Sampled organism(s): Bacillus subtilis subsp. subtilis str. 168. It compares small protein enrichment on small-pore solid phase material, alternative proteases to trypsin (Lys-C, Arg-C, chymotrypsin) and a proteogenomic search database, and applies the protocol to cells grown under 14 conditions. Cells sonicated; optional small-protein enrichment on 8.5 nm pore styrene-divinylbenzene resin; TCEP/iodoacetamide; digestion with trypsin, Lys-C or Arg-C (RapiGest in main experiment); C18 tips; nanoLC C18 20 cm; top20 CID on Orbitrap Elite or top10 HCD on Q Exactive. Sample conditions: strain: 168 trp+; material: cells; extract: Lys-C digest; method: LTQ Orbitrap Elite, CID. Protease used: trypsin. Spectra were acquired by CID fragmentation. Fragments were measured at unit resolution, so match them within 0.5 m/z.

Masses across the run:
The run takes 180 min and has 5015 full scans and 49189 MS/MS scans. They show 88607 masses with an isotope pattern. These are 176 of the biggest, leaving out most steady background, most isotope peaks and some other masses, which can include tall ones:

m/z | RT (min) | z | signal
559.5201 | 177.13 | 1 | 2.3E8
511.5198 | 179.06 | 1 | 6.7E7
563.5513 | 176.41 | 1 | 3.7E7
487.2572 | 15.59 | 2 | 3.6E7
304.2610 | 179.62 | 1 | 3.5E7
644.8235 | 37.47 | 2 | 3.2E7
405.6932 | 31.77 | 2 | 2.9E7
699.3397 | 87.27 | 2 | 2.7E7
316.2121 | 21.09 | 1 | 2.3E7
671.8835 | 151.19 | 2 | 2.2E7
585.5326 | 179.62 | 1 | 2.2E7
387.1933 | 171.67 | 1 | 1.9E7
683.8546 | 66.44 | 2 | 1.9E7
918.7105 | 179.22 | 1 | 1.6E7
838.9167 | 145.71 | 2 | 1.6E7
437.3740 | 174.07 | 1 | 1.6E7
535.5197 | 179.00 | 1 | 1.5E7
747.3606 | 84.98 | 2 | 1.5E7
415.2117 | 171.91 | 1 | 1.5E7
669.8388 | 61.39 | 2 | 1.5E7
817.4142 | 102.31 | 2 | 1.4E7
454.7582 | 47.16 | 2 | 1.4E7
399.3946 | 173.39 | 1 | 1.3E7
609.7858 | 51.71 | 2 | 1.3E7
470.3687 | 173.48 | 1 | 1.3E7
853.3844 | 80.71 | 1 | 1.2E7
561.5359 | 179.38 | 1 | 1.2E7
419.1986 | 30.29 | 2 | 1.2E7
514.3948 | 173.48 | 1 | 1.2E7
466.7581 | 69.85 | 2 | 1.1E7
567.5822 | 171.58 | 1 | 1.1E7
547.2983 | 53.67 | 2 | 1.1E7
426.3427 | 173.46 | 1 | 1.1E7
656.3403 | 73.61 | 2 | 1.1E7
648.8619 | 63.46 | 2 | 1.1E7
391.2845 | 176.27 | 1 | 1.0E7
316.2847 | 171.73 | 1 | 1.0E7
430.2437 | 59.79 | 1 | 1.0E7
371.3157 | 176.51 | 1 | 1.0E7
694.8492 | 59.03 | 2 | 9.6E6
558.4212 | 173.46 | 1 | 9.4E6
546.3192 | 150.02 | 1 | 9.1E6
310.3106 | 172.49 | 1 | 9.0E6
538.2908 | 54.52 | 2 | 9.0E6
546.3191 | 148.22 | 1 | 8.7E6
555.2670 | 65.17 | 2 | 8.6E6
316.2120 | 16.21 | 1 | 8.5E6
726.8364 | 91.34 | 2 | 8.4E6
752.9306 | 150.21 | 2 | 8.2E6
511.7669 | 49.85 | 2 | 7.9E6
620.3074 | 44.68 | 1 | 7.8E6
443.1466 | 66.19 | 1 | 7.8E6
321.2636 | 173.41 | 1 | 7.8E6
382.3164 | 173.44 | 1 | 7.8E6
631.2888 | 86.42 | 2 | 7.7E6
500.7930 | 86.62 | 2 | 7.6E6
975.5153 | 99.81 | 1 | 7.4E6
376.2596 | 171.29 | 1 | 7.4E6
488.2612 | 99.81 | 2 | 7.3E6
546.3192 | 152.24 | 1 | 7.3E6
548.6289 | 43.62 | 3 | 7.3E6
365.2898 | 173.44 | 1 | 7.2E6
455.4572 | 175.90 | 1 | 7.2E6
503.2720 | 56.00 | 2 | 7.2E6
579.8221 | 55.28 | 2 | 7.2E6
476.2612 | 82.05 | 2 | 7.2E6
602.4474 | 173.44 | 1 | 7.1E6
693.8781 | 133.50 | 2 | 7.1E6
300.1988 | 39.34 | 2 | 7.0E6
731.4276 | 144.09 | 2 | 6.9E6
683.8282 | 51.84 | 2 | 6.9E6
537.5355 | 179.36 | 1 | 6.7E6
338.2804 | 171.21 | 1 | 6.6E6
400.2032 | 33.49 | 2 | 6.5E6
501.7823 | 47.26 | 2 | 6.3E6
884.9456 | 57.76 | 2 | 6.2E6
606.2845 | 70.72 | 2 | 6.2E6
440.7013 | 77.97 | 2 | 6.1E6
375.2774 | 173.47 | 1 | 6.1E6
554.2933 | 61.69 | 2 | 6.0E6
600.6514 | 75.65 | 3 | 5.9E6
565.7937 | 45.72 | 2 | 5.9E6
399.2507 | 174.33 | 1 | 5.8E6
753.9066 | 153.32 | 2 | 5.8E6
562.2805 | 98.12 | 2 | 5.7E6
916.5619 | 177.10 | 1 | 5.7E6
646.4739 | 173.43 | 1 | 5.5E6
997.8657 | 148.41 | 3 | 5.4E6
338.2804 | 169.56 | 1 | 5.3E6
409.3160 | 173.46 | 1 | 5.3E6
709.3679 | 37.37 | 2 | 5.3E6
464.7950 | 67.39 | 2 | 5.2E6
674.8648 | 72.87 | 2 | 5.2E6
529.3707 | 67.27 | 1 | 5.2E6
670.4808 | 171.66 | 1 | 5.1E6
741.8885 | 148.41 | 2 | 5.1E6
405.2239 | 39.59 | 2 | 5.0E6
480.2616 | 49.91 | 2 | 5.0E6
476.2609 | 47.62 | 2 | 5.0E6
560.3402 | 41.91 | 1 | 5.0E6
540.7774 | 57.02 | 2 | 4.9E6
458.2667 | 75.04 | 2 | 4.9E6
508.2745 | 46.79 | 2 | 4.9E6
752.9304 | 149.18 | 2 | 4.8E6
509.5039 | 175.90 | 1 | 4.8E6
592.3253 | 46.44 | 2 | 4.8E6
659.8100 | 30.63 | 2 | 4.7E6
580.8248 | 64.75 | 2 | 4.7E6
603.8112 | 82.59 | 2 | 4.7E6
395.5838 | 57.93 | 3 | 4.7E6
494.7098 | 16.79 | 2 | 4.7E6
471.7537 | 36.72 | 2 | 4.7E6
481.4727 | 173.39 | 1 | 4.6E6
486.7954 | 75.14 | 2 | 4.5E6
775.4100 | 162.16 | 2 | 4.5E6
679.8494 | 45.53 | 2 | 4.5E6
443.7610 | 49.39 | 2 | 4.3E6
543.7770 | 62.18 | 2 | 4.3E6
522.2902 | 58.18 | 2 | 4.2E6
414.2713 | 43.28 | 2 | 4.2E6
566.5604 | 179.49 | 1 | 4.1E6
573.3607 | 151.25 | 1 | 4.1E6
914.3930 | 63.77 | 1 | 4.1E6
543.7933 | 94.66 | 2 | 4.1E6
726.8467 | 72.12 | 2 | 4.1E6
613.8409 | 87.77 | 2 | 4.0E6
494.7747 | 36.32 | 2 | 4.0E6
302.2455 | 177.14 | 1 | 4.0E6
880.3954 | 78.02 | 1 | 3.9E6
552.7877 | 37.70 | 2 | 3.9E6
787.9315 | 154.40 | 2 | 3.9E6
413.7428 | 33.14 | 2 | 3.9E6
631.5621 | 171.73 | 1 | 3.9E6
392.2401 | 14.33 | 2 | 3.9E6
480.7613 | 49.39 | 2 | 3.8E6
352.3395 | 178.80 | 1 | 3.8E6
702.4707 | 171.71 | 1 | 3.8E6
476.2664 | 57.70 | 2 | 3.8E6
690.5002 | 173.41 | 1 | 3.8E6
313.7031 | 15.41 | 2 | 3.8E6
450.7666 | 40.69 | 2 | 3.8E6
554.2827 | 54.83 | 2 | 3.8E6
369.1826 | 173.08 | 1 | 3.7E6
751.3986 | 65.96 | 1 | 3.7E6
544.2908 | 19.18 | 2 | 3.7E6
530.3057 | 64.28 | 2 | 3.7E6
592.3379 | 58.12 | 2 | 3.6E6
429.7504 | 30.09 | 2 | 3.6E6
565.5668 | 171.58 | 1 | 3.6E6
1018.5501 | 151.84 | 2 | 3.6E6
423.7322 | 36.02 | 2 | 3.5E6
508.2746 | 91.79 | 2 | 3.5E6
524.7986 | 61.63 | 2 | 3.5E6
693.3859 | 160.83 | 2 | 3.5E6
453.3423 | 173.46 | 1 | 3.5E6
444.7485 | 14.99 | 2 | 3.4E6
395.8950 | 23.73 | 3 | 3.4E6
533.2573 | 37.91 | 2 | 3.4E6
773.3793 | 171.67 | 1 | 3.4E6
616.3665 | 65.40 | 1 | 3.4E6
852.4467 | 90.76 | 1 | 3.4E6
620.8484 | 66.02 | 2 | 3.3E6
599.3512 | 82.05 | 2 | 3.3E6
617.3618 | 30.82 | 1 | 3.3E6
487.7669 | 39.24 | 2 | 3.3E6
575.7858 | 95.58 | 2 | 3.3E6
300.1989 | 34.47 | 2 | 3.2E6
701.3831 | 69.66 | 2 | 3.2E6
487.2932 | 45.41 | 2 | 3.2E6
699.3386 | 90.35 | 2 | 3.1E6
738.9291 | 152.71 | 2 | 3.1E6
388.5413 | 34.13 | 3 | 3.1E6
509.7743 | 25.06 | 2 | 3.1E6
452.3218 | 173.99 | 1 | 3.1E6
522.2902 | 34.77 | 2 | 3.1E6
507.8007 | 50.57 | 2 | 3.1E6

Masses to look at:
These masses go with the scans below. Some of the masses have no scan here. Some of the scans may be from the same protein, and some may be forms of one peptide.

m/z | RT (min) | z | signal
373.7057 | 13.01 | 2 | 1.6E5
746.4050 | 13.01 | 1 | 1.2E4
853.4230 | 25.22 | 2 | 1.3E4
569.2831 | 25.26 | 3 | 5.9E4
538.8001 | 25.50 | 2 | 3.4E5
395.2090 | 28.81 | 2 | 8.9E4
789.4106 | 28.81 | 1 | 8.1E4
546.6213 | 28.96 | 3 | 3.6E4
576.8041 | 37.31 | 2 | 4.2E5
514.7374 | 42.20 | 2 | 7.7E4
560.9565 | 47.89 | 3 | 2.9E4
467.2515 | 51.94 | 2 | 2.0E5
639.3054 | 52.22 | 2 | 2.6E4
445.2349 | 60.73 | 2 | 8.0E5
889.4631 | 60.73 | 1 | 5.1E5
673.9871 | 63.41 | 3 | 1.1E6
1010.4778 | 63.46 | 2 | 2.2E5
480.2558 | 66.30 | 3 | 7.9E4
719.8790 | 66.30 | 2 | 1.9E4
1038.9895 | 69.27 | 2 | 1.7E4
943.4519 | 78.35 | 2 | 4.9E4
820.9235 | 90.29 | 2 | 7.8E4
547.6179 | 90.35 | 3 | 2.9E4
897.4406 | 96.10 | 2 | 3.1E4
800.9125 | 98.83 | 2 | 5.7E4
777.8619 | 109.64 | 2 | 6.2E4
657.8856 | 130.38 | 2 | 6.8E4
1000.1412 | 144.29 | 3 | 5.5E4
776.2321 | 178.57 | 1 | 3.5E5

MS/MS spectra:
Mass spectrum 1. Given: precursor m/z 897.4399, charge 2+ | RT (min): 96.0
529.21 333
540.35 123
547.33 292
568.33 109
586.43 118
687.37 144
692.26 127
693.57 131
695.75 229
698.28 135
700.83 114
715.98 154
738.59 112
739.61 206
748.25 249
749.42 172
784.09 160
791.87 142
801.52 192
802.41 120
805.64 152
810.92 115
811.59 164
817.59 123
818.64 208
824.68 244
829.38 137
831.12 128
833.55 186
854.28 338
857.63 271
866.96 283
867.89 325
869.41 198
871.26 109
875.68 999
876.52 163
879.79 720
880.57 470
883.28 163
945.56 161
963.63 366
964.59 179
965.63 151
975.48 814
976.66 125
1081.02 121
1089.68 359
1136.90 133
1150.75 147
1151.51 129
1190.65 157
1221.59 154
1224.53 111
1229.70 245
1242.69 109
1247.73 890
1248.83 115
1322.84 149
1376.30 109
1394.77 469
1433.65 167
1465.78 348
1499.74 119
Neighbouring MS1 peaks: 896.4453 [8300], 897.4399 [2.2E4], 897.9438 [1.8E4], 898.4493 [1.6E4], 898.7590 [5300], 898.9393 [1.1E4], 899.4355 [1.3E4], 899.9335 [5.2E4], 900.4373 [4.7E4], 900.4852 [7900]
Peak identities: 975.48 y9 | 1089.68 y10 +N | 1190.65 y11 +T | 1247.73 y12 +G | 1394.77 y13 +F | 1465.78 y14 +A | 818.64 y16++ +GI | 1433.65 b15 | 586.43 b7-H2O | 687.37 b8-H2O | 801.52 b9-H2O | 547.33 b6 or y5 | 1229.70 b13-H2O or y12-H2O | 976.66 y9 isotope | 1248.83 y12 isotope
Best hit: TGGIAFGTNPEMAADLTK (confidence 99%)
Source protein: Dihydroorotate dehydrogenase B (NAD(+)), catalytic subunit (pyrD, P25996)

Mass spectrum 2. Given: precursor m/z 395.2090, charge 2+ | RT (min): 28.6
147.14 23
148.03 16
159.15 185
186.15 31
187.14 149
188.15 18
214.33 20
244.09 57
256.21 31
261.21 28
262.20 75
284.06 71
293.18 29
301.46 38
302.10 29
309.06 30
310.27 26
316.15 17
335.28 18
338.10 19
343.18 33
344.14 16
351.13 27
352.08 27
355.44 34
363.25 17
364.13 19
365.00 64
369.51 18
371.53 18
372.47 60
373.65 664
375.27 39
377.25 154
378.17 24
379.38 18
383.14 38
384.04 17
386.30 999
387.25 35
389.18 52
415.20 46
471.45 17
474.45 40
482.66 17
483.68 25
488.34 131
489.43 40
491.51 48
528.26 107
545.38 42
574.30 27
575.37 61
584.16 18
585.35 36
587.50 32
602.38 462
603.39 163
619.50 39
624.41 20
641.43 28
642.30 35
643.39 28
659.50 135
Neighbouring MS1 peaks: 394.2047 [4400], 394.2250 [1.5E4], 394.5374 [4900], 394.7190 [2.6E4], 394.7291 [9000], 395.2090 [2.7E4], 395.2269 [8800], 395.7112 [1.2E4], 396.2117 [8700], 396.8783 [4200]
Peak identities: 147.14 y1 +K | 262.20 y2 +D | 375.27 y3 +L | 602.38 y5 +QV | 659.50 y6 +G | 415.20 b4 | 528.26 b5 +L | 643.39 b6 +D | 585.35 y5-NH3 | 641.43 y6-H2O | 386.30 precursor-H2O++ | 603.39 y5 isotope
Best hit: [Carbamyl]-SGQVLDK (confidence 85%)
Source protein: Large ribosomal subunit protein uL24 (rplX, P0CI78)

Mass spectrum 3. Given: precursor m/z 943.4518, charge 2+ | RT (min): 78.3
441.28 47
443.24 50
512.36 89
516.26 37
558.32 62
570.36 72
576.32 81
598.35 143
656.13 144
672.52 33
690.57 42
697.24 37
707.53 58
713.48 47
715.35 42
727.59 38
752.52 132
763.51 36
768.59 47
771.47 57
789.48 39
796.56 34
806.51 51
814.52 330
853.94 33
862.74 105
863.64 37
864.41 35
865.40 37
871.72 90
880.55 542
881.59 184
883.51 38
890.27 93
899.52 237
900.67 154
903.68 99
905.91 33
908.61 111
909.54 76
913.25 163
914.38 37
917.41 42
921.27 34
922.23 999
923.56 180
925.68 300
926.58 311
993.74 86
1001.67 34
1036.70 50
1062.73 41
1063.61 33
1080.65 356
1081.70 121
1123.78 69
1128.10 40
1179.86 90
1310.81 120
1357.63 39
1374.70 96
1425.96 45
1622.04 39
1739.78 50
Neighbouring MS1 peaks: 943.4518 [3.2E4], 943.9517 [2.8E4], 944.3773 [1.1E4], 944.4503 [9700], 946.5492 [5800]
Peak identities: 512.36 y4 | 880.55 y7 +PRD | 993.74 y8 +I | 1080.65 y9 +S | 1179.86 y10 +V | 1310.81 y11 +M | 656.13 y11++ | 713.48 y12++ +D | 814.52 y14++ +TT | 871.72 y15++ +N | 576.32 b5 | 806.51 b7 +MV | 1374.70 b12 | 1739.78 b15 +TYT | 1062.73 y9-H2O | 862.74 y15-H2O++ | 443.24 b4-H2O | 558.32 b5-H2O | 789.48 b7-NH3 | 1357.63 b12-NH3 | 865.40 a8 | 881.59 y7 isotope | 1081.70 y9 isotope
Best hit: [Carbamyl]-TNTTDMVSIPRDTYTK (confidence 85%)
Source protein: Polyisoprenyl-teichoic acid--peptidoglycan teichoic acid transferase TagU (tagU, Q02115)

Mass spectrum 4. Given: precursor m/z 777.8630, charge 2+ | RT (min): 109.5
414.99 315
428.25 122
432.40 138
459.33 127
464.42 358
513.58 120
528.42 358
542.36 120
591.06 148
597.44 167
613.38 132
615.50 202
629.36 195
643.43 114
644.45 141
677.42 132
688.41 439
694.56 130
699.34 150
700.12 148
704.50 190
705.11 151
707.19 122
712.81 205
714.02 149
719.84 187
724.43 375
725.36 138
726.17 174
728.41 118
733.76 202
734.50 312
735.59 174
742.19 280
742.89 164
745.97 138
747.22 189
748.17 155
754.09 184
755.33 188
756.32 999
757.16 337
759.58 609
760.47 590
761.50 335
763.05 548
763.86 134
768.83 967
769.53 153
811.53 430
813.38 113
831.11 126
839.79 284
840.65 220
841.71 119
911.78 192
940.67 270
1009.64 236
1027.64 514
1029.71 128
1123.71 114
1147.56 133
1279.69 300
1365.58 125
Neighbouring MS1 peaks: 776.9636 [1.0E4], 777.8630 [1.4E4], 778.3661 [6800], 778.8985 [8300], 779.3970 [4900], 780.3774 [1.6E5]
Peak identities: 432.40 y4 | 724.43 y6 +YE | 811.53 y7 +S | 940.67 y8 +E | 1027.64 y9 +S | 528.42 b4 | 615.50 b5 +S | 1279.69 b11 | 1009.64 y9-H2O | 597.44 b5-H2O | 813.38 b7-H2O | 1123.71 b9 or y10-NH3 | 768.83 precursor-H2O++ | 725.36 y6 isotope
Best hit: [Carbamyl]-LEEISESYEGVEK (confidence 85%)
Source protein: Ribonuclease Y (rny, O31774)

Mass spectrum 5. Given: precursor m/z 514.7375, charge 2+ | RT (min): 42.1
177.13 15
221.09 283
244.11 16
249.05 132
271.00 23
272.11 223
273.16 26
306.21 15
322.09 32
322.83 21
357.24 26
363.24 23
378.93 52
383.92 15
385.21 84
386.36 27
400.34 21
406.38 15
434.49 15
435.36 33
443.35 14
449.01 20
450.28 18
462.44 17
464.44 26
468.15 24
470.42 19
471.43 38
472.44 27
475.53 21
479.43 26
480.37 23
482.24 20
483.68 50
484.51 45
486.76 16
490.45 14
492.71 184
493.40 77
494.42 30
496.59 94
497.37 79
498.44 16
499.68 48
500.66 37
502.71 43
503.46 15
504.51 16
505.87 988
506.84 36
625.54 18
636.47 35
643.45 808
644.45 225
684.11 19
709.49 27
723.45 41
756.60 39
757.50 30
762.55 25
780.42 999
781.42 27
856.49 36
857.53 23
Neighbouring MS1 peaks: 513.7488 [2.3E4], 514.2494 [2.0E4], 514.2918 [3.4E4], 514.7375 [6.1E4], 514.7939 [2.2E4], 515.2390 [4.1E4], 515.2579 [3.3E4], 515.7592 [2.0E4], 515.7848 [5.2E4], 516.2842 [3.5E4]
Peak identities: 363.24 y3 +SEK | 636.47 y5 +SW | 723.45 y6 +S | 780.42 y7 +G | 249.05 b2 +TF | 762.55 y7-H2O | 221.09 a2 | 505.87 precursor-H2O++ | 781.42 y7 isotope
Best hit: TFGSSWSEK (confidence 98%)
Source protein: Lichenan permease IIC component (licC, P46317)

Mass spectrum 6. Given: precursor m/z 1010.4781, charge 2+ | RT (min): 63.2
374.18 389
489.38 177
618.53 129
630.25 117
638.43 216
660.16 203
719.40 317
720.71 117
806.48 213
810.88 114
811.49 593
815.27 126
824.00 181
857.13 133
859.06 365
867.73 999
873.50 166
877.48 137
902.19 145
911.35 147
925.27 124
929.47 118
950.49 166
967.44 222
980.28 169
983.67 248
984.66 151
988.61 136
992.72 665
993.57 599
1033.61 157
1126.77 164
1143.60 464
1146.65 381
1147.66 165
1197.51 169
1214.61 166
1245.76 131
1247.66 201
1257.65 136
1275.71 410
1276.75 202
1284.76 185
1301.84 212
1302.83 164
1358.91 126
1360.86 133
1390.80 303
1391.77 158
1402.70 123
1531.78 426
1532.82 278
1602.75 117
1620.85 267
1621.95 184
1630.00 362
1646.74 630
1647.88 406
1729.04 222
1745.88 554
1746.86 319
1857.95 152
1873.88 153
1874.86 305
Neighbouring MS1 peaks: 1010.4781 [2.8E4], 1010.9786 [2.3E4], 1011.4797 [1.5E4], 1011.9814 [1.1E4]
Peak identities: 374.18 y3 +VQK | 489.38 y4 +D | 618.53 y5 +E | 719.40 y6 +T | 806.48 y7 +S | 877.48 y8 +A | 1033.61 y9 +R | 1146.65 y10 +L | 1275.71 y11 +E | 638.43 y11++ | 1390.80 y12 +D | 1620.85 y14 +TE | 810.88 y14++ | 867.73 y15++ +I | 925.27 y16++ +D | 630.25 b6 | 1143.60 b10 | 1214.61 b11 +A | 1402.70 b13 +ST | 1531.78 b14 +E | 1646.74 b15 +D | 824.00 b15++ | 1745.88 b16 +V | 873.50 b16++ | 1873.88 b17 +Q | 1257.65 y11-H2O | 1602.75 y14-H2O | 1197.51 b11-NH3 | 1147.66 y10 isotope | 1276.75 y11 isotope | 1391.77 y12 isotope | 1532.82 b14 isotope | 1621.95 y14 isotope | 1647.88 b15 isotope | 1746.86 b16 isotope
Best hit: NGDITEDELRASTEDVQK (confidence 99%)
Source protein: Ribosome-recycling factor (frr, P81101)

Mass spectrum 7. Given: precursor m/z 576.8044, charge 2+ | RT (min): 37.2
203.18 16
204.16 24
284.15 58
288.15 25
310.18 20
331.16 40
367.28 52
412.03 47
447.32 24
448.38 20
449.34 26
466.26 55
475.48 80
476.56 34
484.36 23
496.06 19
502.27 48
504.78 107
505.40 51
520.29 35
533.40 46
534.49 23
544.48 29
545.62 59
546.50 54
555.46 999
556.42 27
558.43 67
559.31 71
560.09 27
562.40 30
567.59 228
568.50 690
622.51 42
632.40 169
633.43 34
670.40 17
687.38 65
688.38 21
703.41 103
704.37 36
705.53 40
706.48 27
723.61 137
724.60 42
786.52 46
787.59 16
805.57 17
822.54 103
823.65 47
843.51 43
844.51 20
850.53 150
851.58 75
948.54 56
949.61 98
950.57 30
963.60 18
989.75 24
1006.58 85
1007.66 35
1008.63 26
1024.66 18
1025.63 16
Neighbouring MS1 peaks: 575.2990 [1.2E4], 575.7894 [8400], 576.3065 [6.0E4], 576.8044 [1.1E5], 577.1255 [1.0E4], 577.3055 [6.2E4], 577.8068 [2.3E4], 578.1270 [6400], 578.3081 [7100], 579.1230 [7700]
Peak identities: 310.18 y2 +YK | 367.28 y3 +G | 466.26 y4 +V | 622.51 y5 +R | 723.61 y6 +T | 822.54 y7 +V | 504.78 y9++ +GE | 331.16 b3 +[Carbamyl]-TGE | 687.38 b6 +VTR | 786.52 b7 +V | 843.51 b8 +G | 1006.58 b9 +Y | 449.34 y4-NH3 | 705.53 y6-H2O | 670.40 b6-NH3 | 567.59 precursor-H2O++ | 688.38 b6 isotope | 724.60 y6 isotope | 787.59 b7 isotope | 823.65 y7 isotope | 844.51 b8 isotope | 1007.66 b9 isotope
Best hit: [Carbamyl]-TGEVTRVGYK (confidence 90%)
Source protein: Large ribosomal subunit protein uL24 (rplX, P0CI78)

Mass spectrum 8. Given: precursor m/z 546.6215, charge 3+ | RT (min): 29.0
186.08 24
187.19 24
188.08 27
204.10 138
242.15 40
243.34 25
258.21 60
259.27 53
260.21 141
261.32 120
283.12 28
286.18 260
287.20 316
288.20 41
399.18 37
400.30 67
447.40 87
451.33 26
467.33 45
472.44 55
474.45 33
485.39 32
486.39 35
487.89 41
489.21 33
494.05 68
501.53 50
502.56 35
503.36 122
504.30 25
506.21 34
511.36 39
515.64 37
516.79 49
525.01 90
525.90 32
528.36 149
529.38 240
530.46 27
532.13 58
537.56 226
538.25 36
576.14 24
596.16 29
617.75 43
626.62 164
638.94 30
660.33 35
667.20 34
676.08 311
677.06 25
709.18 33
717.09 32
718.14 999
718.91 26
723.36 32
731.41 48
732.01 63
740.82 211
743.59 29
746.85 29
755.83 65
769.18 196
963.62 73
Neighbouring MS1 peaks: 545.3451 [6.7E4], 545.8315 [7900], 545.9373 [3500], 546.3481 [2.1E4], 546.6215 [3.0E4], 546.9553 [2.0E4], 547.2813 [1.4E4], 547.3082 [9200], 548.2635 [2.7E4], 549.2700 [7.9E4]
Peak identities: 204.10 y2 +GK | 626.62 y11++ | 676.08 y12++ +V | 740.82 y13++ +E | 769.18 y14++ +G | 963.62 b9 | 660.33 b12++ +KVE | 718.14 b13++ +D | 529.38 y5-H2O | 537.56 b10-H2O++ | 260.21 a3 | 530.46 y5-H2O isotope
Best hit: TGEVTRVGYKVEDGK (confidence 99%)
Source protein: Large ribosomal subunit protein uL24 (rplX, P0CI78)

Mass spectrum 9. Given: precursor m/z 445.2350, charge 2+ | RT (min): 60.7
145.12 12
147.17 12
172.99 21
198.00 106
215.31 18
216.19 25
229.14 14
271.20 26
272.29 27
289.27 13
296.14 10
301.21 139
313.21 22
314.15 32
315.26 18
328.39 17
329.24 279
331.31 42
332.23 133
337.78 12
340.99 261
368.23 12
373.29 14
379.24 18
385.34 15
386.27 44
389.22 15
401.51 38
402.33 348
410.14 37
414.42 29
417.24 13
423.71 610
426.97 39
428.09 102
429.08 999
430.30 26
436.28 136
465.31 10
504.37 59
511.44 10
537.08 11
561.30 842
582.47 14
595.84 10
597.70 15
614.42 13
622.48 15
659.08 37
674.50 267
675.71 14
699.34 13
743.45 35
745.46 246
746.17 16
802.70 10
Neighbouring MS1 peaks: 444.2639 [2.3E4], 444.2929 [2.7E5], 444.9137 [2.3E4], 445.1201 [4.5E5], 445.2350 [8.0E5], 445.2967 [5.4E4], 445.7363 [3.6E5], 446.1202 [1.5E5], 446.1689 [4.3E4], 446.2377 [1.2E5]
Peak identities: 504.37 y4 | 561.30 y5 +G | 674.50 y6 +I | 745.46 y7 +A | 216.19 b2 +[Carbamyl]-TA | 329.24 b3 +I | 386.27 b4 +G | 743.45 b7 +DIE | 272.29 y5-H2O++ | 198.00 b2-H2O | 301.21 a3 | 436.28 precursor-H2O++
Best hit: [Carbamyl]-TAIGDIEK (confidence 90%)
Source protein: Ribosome-recycling factor (frr, P81101)

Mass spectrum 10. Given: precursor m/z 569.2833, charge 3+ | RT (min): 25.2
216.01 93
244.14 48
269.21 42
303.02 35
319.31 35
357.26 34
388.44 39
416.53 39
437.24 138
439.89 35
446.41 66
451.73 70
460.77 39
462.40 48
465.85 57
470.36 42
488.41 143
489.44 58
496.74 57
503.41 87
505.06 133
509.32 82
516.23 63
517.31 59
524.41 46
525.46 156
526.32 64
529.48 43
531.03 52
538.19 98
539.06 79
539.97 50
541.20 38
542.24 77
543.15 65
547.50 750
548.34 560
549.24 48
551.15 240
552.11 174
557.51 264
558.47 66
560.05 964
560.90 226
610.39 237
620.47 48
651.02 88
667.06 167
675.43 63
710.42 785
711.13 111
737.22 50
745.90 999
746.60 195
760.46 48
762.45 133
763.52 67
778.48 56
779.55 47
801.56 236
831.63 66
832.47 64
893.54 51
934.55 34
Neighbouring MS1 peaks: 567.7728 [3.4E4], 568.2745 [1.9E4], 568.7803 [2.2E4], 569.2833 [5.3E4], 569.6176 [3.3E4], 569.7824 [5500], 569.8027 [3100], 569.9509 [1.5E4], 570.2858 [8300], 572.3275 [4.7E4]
Peak identities: 503.41 y4 | 451.73 y7++ +RQD | 516.23 y8++ +E | 610.39 y10++ +ST | 667.06 y11++ +L | 710.42 y12++ +S | 745.90 y13++ +A | 216.01 b2 +NT | 675.43 b7 | 269.21 b3-H2O | 651.02 b12-H2O++
Best hit: NTASLSTERQDDIQK (confidence 99%)
Source protein: Flagellar M-ring protein (fliF, P23447)

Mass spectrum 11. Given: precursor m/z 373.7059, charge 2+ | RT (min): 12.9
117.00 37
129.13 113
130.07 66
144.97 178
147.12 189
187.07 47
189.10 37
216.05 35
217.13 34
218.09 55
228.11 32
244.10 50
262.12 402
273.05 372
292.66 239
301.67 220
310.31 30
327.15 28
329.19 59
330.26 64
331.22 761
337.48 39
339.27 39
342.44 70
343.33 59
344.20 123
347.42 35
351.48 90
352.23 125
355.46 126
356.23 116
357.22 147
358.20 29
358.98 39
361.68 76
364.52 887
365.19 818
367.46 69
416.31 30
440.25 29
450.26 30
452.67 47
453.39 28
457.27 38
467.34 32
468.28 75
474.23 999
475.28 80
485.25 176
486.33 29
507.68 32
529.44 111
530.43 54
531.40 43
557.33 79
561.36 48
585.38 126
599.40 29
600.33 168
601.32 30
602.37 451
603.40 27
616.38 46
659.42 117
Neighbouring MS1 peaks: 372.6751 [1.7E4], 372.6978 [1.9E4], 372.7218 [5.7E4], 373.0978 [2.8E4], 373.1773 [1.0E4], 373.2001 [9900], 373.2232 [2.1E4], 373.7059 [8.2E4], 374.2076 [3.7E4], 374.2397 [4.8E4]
Against scan 2, this peptide measures about 43.01 Da lighter. Shared peaks include scan 2's y1, y2, y5 and y6. Shifted by that mass: that scan's b5 to 485.25, b6 to 600.33.
Peak identities: 147.12 y1 +K | 262.12 y2 +D | 474.23 y4 +VL | 602.37 y5 +Q | 301.67 y5++ | 659.42 y6 +G | 144.97 b2 +SG | 273.05 b3 +Q | 485.25 b5 +VL | 600.33 b6 +D | 129.13 y1-H2O | 244.10 y2-H2O | 357.22 y3-H2O | 585.38 y5-NH3 | 292.66 y5-H2O++ | 467.34 b5-H2O | 468.28 b5-NH3 | 117.00 a2 | 344.20 a4 | 364.52 precursor-H2O++ | 475.28 y4 isotope | 486.33 b5 isotope | 601.32 b6 isotope | 603.40 y5 isotope
Best hit: SGQVLDK (confidence 95%)
Source protein: Large ribosomal subunit protein uL24 (rplX, P0CI78)

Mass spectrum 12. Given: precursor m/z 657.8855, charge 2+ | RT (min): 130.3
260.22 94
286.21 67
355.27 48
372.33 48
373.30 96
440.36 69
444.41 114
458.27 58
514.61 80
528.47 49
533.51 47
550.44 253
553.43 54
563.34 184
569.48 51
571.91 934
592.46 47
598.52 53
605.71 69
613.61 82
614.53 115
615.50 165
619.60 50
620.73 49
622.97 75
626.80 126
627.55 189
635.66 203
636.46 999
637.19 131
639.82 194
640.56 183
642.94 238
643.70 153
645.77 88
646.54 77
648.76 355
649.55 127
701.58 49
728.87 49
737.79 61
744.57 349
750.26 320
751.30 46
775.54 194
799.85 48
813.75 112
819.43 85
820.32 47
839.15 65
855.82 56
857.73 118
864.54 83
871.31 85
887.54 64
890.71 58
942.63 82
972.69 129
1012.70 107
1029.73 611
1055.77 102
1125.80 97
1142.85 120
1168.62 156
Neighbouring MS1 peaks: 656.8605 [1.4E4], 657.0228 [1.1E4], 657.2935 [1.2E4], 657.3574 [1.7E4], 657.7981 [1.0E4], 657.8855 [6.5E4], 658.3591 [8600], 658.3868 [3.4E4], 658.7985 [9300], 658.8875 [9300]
Peak identities: 260.22 y2 +LK | 373.30 y3 +I | 444.41 y4 +A | 615.50 y5 +K[Carbamyl] | 744.57 y6 +E | 857.73 y7 +I | 972.69 y8 +D | 1029.73 y9 +G | 1142.85 y10 +I | 571.91 y10++ | 286.21 b3 +TAI | 458.27 b5 +GD | 942.63 b9 | 1055.77 b10 +I | 1168.62 b11 +L | 355.27 y3-H2O | 1012.70 y9-NH3 | 1125.80 y10-NH3 | 440.36 b5-H2O | 553.43 b6-H2O | 648.76 precursor-H2O++
Best hit: TAIGDIEK[Carbamyl]AILK (confidence 90%)
Source protein: Ribosome-recycling factor (frr, P81101)

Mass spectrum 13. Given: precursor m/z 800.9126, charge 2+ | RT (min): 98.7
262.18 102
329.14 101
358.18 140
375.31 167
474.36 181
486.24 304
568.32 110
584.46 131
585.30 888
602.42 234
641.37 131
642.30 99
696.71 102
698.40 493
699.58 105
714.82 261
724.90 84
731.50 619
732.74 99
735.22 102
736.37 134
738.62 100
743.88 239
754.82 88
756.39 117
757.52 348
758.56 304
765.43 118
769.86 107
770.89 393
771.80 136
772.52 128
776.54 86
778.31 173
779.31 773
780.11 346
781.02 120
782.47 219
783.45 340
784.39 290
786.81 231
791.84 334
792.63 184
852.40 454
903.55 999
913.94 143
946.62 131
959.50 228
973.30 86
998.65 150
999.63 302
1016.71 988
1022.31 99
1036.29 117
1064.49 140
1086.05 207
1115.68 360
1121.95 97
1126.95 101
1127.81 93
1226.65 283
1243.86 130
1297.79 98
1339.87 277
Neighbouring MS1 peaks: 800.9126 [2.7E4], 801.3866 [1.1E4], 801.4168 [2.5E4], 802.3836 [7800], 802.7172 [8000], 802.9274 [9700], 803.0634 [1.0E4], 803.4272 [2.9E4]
Peak identities: 262.18 y2 +DK | 375.31 y3 +I | 474.36 y4 +V | 602.42 y5 +Q | 731.50 y6 +E | 903.55 y8 +TA | 1016.71 y9 +L | 1115.68 y10 +V | 1243.86 y11 +Q | 743.88 y13++ +NE | 358.18 b3 +[Carbamyl]-ANE | 486.24 b4 +Q | 585.30 b5 +V | 698.40 b6 +L | 999.63 b9 +TAE | 1226.65 b11 +QV | 1339.87 b12 +I | 998.65 y9-H2O | 568.32 b5-NH3 | 782.47 b7-NH3 | 852.40 b8-H2O | 791.84 precursor-H2O++ | 699.58 b6 isotope
Best hit: [Carbamyl]-ANEQVLTAEQVIDK (confidence 85%)
Source protein: GTP pyrophosphokinase (relA, O54408)

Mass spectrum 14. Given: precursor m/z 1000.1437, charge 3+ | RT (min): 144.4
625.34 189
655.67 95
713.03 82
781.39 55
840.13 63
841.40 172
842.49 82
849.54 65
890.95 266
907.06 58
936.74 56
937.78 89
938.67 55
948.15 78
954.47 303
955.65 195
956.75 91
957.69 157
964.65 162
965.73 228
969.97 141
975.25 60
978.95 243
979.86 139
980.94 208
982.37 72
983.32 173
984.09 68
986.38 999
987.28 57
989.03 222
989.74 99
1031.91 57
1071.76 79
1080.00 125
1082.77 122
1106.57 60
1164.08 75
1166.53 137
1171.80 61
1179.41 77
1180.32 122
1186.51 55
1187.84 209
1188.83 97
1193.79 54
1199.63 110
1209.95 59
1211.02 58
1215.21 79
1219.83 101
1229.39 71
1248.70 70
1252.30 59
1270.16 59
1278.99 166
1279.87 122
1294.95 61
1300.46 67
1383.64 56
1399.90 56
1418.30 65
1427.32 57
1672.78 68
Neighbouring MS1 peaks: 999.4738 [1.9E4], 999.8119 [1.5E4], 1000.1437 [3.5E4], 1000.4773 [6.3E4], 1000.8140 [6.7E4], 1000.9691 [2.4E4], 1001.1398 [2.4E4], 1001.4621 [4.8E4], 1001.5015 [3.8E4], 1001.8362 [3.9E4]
Peak identities: none made
Best hit: no confident match

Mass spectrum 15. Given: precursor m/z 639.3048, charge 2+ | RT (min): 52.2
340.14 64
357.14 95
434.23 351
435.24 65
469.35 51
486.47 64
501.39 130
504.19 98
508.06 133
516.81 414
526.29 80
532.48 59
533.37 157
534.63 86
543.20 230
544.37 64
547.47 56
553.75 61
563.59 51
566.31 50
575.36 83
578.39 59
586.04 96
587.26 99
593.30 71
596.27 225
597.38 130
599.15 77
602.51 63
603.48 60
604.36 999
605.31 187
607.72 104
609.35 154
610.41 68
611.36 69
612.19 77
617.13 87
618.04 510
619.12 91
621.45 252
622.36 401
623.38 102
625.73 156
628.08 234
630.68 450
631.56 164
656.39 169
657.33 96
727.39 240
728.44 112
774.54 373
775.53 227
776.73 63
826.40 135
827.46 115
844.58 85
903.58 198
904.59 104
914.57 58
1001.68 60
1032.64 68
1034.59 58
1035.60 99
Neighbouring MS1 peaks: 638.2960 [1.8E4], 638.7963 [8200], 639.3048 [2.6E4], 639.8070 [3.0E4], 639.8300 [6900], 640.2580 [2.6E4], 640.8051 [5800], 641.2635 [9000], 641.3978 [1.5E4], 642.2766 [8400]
Peak identities: 434.23 y4 | 533.37 y5 +V | 604.36 y6 +A | 774.54 y8 +GI | 903.58 y9 +E | 1034.59 y10 +M | 504.19 b4 | 844.58 b8 | 357.14 b3-H2O | 543.20 b5-H2O | 656.39 b6-H2O | 727.39 b7-H2O | 826.40 b8-H2O | 914.57 b9-NH3 | 630.68 precursor-H2O++ | 435.24 y4 isotope | 605.31 y6 isotope | 728.44 b7-H2O isotope | 775.53 y8 isotope | 904.59 y9 isotope
Best hit: ENMEGIAVSAEK (confidence 99%)
Source protein: Flagellar M-ring protein (fliF, P23447)

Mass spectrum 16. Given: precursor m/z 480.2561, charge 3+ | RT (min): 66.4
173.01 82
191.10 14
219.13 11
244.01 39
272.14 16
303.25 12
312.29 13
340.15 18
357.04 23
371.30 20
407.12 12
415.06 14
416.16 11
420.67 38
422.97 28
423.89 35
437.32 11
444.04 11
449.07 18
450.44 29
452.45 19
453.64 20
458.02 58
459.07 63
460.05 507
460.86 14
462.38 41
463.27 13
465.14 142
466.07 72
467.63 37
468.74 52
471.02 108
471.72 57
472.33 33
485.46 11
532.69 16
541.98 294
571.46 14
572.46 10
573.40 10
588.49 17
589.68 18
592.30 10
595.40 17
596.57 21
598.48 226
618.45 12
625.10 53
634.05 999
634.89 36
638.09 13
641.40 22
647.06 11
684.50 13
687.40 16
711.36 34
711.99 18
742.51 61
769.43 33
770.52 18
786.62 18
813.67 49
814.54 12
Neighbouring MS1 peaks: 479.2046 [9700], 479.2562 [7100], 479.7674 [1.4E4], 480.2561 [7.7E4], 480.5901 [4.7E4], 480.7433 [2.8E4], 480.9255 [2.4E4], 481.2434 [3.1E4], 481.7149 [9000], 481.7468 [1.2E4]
Peak identities: 641.40 y5 | 769.43 y6 +K | 420.67 y7++ +A | 541.98 y9++ +LE | 598.48 y10++ +L | 634.05 y11++ +A | 173.01 b1 +[Carbamyl]-E | 244.01 b2 +A | 357.04 b3 +L | 770.52 y6 isotope
Best hit: [Carbamyl]-EALLEAKDEIHK (confidence 85%)
Source protein: Ribonuclease Y (rny, O31774)

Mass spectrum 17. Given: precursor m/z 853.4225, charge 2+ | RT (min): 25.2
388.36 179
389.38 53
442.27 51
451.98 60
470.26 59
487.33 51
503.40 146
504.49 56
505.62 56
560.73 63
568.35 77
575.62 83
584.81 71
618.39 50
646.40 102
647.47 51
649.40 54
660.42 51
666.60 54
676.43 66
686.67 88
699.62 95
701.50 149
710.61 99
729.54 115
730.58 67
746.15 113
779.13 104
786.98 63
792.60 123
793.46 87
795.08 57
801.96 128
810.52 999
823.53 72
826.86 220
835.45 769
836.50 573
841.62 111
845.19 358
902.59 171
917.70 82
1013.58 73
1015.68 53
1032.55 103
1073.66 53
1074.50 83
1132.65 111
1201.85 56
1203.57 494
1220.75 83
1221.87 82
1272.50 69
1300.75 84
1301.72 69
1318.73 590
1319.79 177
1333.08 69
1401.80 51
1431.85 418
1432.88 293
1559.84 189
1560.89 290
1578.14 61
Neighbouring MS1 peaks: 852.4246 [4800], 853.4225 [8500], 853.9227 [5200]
The same neutral mass as scan 10, in a different charge state and at about the same time. The peaks in common include scan 10's y4, y7++, y12++ and y13++.
Peak identities: 388.36 y3 +IQK | 503.40 y4 +D | 618.39 y5 +D | 902.59 y7 +RQ | 451.98 y7++ | 1132.65 y9 +TE | 710.61 y12++ +SLS | 746.15 y13++ +A | 487.33 b5 | 1203.57 b11 | 1318.73 b12 +D | 1431.85 b13 +I | 1559.84 b14 +Q | 729.54 y6-NH3 | 1013.58 y8-H2O | 1401.80 y12-H2O | 701.50 y12-H2O++ | 470.26 b5-NH3 | 1300.75 b12-H2O | 389.38 y3 isotope | 504.49 y4 isotope | 730.58 y6-NH3 isotope | 1319.79 b12 isotope | 1432.88 b13 isotope
Best hit: NTASLSTERQDDIQK (confidence 99%)
Source protein: Flagellar M-ring protein (fliF, P23447)

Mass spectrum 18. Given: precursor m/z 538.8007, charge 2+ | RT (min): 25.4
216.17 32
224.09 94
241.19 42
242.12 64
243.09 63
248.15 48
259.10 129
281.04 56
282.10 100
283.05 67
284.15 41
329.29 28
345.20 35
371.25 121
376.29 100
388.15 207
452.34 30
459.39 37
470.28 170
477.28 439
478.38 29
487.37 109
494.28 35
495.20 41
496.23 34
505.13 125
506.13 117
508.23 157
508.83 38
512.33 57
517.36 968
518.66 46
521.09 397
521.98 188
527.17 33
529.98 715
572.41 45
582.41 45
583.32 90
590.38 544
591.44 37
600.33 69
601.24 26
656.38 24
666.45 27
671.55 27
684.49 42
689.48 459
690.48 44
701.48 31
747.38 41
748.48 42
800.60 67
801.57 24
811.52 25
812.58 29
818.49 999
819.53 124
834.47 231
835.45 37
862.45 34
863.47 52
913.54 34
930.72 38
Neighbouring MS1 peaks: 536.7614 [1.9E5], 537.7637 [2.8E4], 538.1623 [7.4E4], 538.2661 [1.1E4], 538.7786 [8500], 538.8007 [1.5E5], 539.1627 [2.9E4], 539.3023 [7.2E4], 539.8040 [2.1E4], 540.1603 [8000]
Peak identities: 248.15 y2 +TK | 376.29 y3 +Q | 477.28 y4 +T | 590.38 y5 +L | 689.48 y6 +V | 345.20 y6++ | 818.49 y7 +E | 259.10 b2 +SK[Carbamyl] | 388.15 b3 +E | 487.37 b4 +V | 600.33 b5 +L | 701.48 b6 +T | 241.19 b2-H2O | 242.12 b2-NH3 | 371.25 b3-NH3 | 470.28 b4-NH3 | 582.41 b5-H2O | 583.32 b5-NH3 | 811.52 b7-H2O | 913.54 b8-NH3 | 529.98 precursor-H2O++ | 478.38 y4 isotope | 591.44 y5 isotope | 601.24 b5 isotope | 690.48 y6 isotope | 819.53 y7 isotope
Best hit: SK[Carbamyl]EVLTQTK (confidence 85%) / [Carbamyl]-SKEVLTQTK (confidence 5%)
Same sequence; the site is what is uncertain.
Source protein: Ribosome-recycling factor (frr, P81101)

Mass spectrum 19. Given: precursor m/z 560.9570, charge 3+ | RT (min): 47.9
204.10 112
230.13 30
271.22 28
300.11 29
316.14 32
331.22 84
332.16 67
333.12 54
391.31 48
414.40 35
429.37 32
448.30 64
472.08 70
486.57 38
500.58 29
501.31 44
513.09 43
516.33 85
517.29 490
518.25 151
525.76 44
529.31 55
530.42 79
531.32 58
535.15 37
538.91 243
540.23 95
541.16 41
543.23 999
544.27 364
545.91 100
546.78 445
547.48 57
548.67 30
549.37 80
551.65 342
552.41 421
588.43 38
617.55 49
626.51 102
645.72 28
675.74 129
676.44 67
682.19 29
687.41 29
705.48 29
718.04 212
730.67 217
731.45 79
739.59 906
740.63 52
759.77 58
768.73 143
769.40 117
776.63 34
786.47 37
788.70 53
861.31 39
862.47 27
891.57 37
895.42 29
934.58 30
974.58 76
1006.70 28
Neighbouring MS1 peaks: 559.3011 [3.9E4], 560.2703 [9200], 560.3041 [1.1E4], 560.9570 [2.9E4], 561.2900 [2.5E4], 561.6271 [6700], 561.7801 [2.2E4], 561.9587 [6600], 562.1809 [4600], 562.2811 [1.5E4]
Against scan 8, the neutral mass is about 43.01 Da heavier. Shared peaks include that scan's y2, y11++ and y14++. Shifted by that mass, divided by the ion's charge: that scan's b9 to 1006.70, b13++ to 739.59.
Peak identities: 204.10 y2 +GK | 895.42 y8 | 626.51 y11++ +TRV | 768.73 y14++ +GEV | 331.22 b3 +[Carbamyl]-TGE | 687.41 b6 +VTR | 786.47 b7 +V | 1006.70 b9 +GY | 739.59 b13++ | 529.31 y5-H2O | 730.67 b13-H2O++ | 675.74 y12++ or y6
Best hit: [Carbamyl]-TGEVTRVGYKVEDGK (confidence 85%)
Source protein: Large ribosomal subunit protein uL24 (rplX, P0CI78)

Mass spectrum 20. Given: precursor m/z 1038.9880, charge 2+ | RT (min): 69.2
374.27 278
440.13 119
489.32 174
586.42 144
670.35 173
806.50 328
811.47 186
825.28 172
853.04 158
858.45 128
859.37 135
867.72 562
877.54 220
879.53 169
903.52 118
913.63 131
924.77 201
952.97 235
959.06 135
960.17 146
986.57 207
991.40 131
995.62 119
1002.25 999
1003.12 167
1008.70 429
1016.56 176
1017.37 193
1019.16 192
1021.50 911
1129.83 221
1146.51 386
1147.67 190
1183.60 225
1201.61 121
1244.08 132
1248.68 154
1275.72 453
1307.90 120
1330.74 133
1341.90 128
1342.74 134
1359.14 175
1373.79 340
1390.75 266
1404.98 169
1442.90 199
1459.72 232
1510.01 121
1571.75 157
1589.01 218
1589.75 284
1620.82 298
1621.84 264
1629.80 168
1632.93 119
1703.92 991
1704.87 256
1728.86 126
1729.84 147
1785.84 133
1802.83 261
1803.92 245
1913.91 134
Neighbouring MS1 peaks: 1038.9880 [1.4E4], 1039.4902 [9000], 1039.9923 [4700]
Compared with scan 6, the neutral mass is about 57.02 Da heavier. The peaks in common include scan 6's y4, y7, y8, y10, y11, y12, y14 and y15++. Shifted by that mass: that scan's b13 to 1459.72, b15 to 1703.92, b16 to 1802.83.
Peak identities: 374.27 y3 +VQK | 489.32 y4 +D | 806.50 y7 +STE | 877.54 y8 +A | 1146.51 y10 +LR | 1275.72 y11 +E | 1390.75 y12 +D | 1620.82 y14 +TE | 867.72 y15++ +I | 1459.72 b13 | 1703.92 b15 +ED | 1802.83 b16 +V | 670.35 b6-NH3 | 1183.60 b10-NH3 | 1571.75 b14-NH3 | 1785.84 b16-NH3 | 1913.91 b17-NH3 | 903.52 a8 | 1016.56 y9-NH3 or a9 | 1147.67 y10 isotope | 1621.84 y14 isotope | 1704.87 b15 isotope | 1803.92 b16 isotope
Best hit: [Carbamidomethyl]-NGDITEDELRASTEDVQK (confidence 80%)
Source protein: Ribosome-recycling factor (frr, P81101), if the peptide is right

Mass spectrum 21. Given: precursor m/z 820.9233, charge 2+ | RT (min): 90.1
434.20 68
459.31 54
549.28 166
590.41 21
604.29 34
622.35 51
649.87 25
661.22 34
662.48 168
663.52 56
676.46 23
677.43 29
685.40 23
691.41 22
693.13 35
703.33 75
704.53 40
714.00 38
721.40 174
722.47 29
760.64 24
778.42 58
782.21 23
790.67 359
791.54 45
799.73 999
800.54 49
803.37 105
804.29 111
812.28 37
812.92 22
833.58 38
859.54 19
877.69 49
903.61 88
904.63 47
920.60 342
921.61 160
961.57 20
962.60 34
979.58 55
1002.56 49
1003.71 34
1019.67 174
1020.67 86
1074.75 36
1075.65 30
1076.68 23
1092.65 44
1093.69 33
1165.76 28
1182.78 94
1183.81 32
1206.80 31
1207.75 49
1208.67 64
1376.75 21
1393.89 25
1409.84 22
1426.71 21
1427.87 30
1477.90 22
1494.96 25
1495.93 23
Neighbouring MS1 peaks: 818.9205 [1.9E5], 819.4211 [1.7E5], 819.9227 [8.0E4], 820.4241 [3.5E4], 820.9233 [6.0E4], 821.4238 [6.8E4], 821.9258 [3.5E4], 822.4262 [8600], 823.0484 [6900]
Peak identities: 434.20 y4 | 549.28 y5 +D | 662.48 y6 +I | 833.58 y7 +K[Carbamyl] | 920.60 y8 +S | 1019.67 y9 +V | 1182.78 y10 +Y | 1426.71 y12 +DE | 714.00 y12++ | 459.31 b4 | 622.35 b5 +Y | 721.40 b6 +V | 979.58 b8 +SK[Carbamyl] | 1092.65 b9 +I | 1207.75 b10 +D | 1393.89 b12 +SV | 1494.96 b13 +T | 903.61 y8-NH3 | 1002.56 y9-NH3 | 1165.76 y10-NH3 | 1409.84 y12-NH3 | 703.33 b6-H2O | 961.57 b8-H2O | 962.60 b8-NH3 | 1376.75 b12-NH3 | 663.52 y6 isotope | 722.47 b6 isotope | 904.63 y8-NH3 isotope | 921.61 y8 isotope | 1003.71 y9-NH3 isotope | 1020.67 y9 isotope | 1093.69 b9 isotope | 1183.81 y10 isotope | 1495.93 b13 isotope
Best hit: LTDEYVSK[Carbamyl]IDSVTK (confidence 90%)
Source protein: Ribosome-recycling factor (frr, P81101)

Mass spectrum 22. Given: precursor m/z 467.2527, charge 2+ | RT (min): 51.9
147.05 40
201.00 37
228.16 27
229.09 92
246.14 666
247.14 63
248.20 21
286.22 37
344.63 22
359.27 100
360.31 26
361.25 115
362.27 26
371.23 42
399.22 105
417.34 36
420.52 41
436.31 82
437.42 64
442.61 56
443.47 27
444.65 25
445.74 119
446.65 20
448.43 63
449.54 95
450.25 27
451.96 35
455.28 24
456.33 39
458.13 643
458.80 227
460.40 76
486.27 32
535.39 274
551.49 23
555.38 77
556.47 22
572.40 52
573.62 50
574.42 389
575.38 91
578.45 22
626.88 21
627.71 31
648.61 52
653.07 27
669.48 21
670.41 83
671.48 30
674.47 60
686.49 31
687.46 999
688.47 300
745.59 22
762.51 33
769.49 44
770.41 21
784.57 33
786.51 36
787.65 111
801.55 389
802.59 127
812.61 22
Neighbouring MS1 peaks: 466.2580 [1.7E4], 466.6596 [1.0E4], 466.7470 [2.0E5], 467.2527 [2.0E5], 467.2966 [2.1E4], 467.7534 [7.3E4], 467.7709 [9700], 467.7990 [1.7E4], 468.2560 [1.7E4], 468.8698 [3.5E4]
Peak identities: 147.05 y1 +K | 361.25 y3 +IT | 448.43 y4 +S | 535.39 y5 +S | 762.51 y7 +NI | 286.22 b3 +[Carbamyl]-GAN | 399.22 b4 +I | 486.27 b5 +S | 686.49 b7 +SI | 787.65 b8 +T | 555.38 b6-H2O | 669.48 b7-NH3 | 769.49 b8-H2O | 458.13 precursor-H2O++ | 362.27 y3 isotope | 556.47 b6-H2O isotope
Best hit: [Carbamyl]-GANISSITK (confidence 85%) / MNINVDVK picked at isotope +1 (confidence 5%)
Different peptides fit this precursor.
Source protein: Polyisoprenyl-teichoic acid--peptidoglycan teichoic acid transferase TagU (tagU, Q02115)

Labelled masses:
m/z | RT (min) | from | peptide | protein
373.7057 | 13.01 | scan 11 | SGQVLDK | rplX
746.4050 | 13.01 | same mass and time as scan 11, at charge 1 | SGQVLDK | rplX
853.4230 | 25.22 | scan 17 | NTASLSTERQDDIQK | fliF
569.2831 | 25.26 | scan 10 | NTASLSTERQDDIQK | fliF
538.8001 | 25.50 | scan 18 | SK[Carbamyl]EVLTQTK (site uncertain) | frr
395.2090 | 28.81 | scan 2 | [Carbamyl]-SGQVLDK | rplX
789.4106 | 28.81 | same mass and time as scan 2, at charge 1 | [Carbamyl]-SGQVLDK | rplX
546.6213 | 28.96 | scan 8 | TGEVTRVGYKVEDGK | rplX
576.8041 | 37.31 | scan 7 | [Carbamyl]-TGEVTRVGYK | rplX
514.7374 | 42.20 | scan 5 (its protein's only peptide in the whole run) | TFGSSWSEK | licC (rests on one peptide)
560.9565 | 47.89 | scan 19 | [Carbamyl]-TGEVTRVGYKVEDGK | rplX
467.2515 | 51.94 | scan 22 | [Carbamyl]-GANISSITK | tagU
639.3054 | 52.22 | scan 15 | ENMEGIAVSAEK | fliF
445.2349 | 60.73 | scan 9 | [Carbamyl]-TAIGDIEK | frr
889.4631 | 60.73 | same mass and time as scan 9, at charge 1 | [Carbamyl]-TAIGDIEK | frr
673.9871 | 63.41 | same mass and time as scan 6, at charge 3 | NGDITEDELRASTEDVQK | frr
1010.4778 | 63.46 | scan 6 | NGDITEDELRASTEDVQK | frr
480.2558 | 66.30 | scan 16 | [Carbamyl]-EALLEAKDEIHK | rny
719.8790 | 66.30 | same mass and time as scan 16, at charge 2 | [Carbamyl]-EALLEAKDEIHK | rny
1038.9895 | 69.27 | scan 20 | [Carbamidomethyl]-NGDITEDELRASTEDVQK (uncertain) | frr, if the peptide is right
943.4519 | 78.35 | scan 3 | [Carbamyl]-TNTTDMVSIPRDTYTK | tagU
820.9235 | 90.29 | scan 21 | LTDEYVSK[Carbamyl]IDSVTK | frr
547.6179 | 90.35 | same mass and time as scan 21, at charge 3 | LTDEYVSK[Carbamyl]IDSVTK | frr
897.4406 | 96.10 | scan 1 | TGGIAFGTNPEMAADLTK | pyrD
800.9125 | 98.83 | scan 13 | [Carbamyl]-ANEQVLTAEQVIDK | relA
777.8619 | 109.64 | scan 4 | [Carbamyl]-LEEISESYEGVEK | rny
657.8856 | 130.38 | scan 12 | TAIGDIEK[Carbamyl]AILK | frr
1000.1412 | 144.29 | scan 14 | unlabelled | -
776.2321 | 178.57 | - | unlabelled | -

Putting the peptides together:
- Scans 2, 7, 8, 11 and 19: 3 peptides of Large ribosomal subunit protein uL24 (rplX, P0CI78). These scans cover residues 75-89 and 97-103 of its 103 residues.
- Scans 3 and 22: 2 peptides of Polyisoprenyl-teichoic acid--peptidoglycan teichoic acid transferase TagU (tagU, Q02115). These scans cover residues 96-111 and 225-233 of its 306 residues.
- Scans 4 and 16: 2 peptides of Ribonuclease Y (rny, O31774). These scans cover residues 57-68 and 448-460 of its 520 residues.
- Scans 6, 9, 12, 18 and 21: 5 peptides of Ribosome-recycling factor (frr, P81101). These scans cover residues 2-10, 73-84 and 145-176 of its 185 residues. Scan 20 may belong here too.
- Scans 10, 15 and 17: 2 peptides of Flagellar M-ring protein (fliF, P23447). These scans cover residues 292-303 and 382-396 of its 536 residues.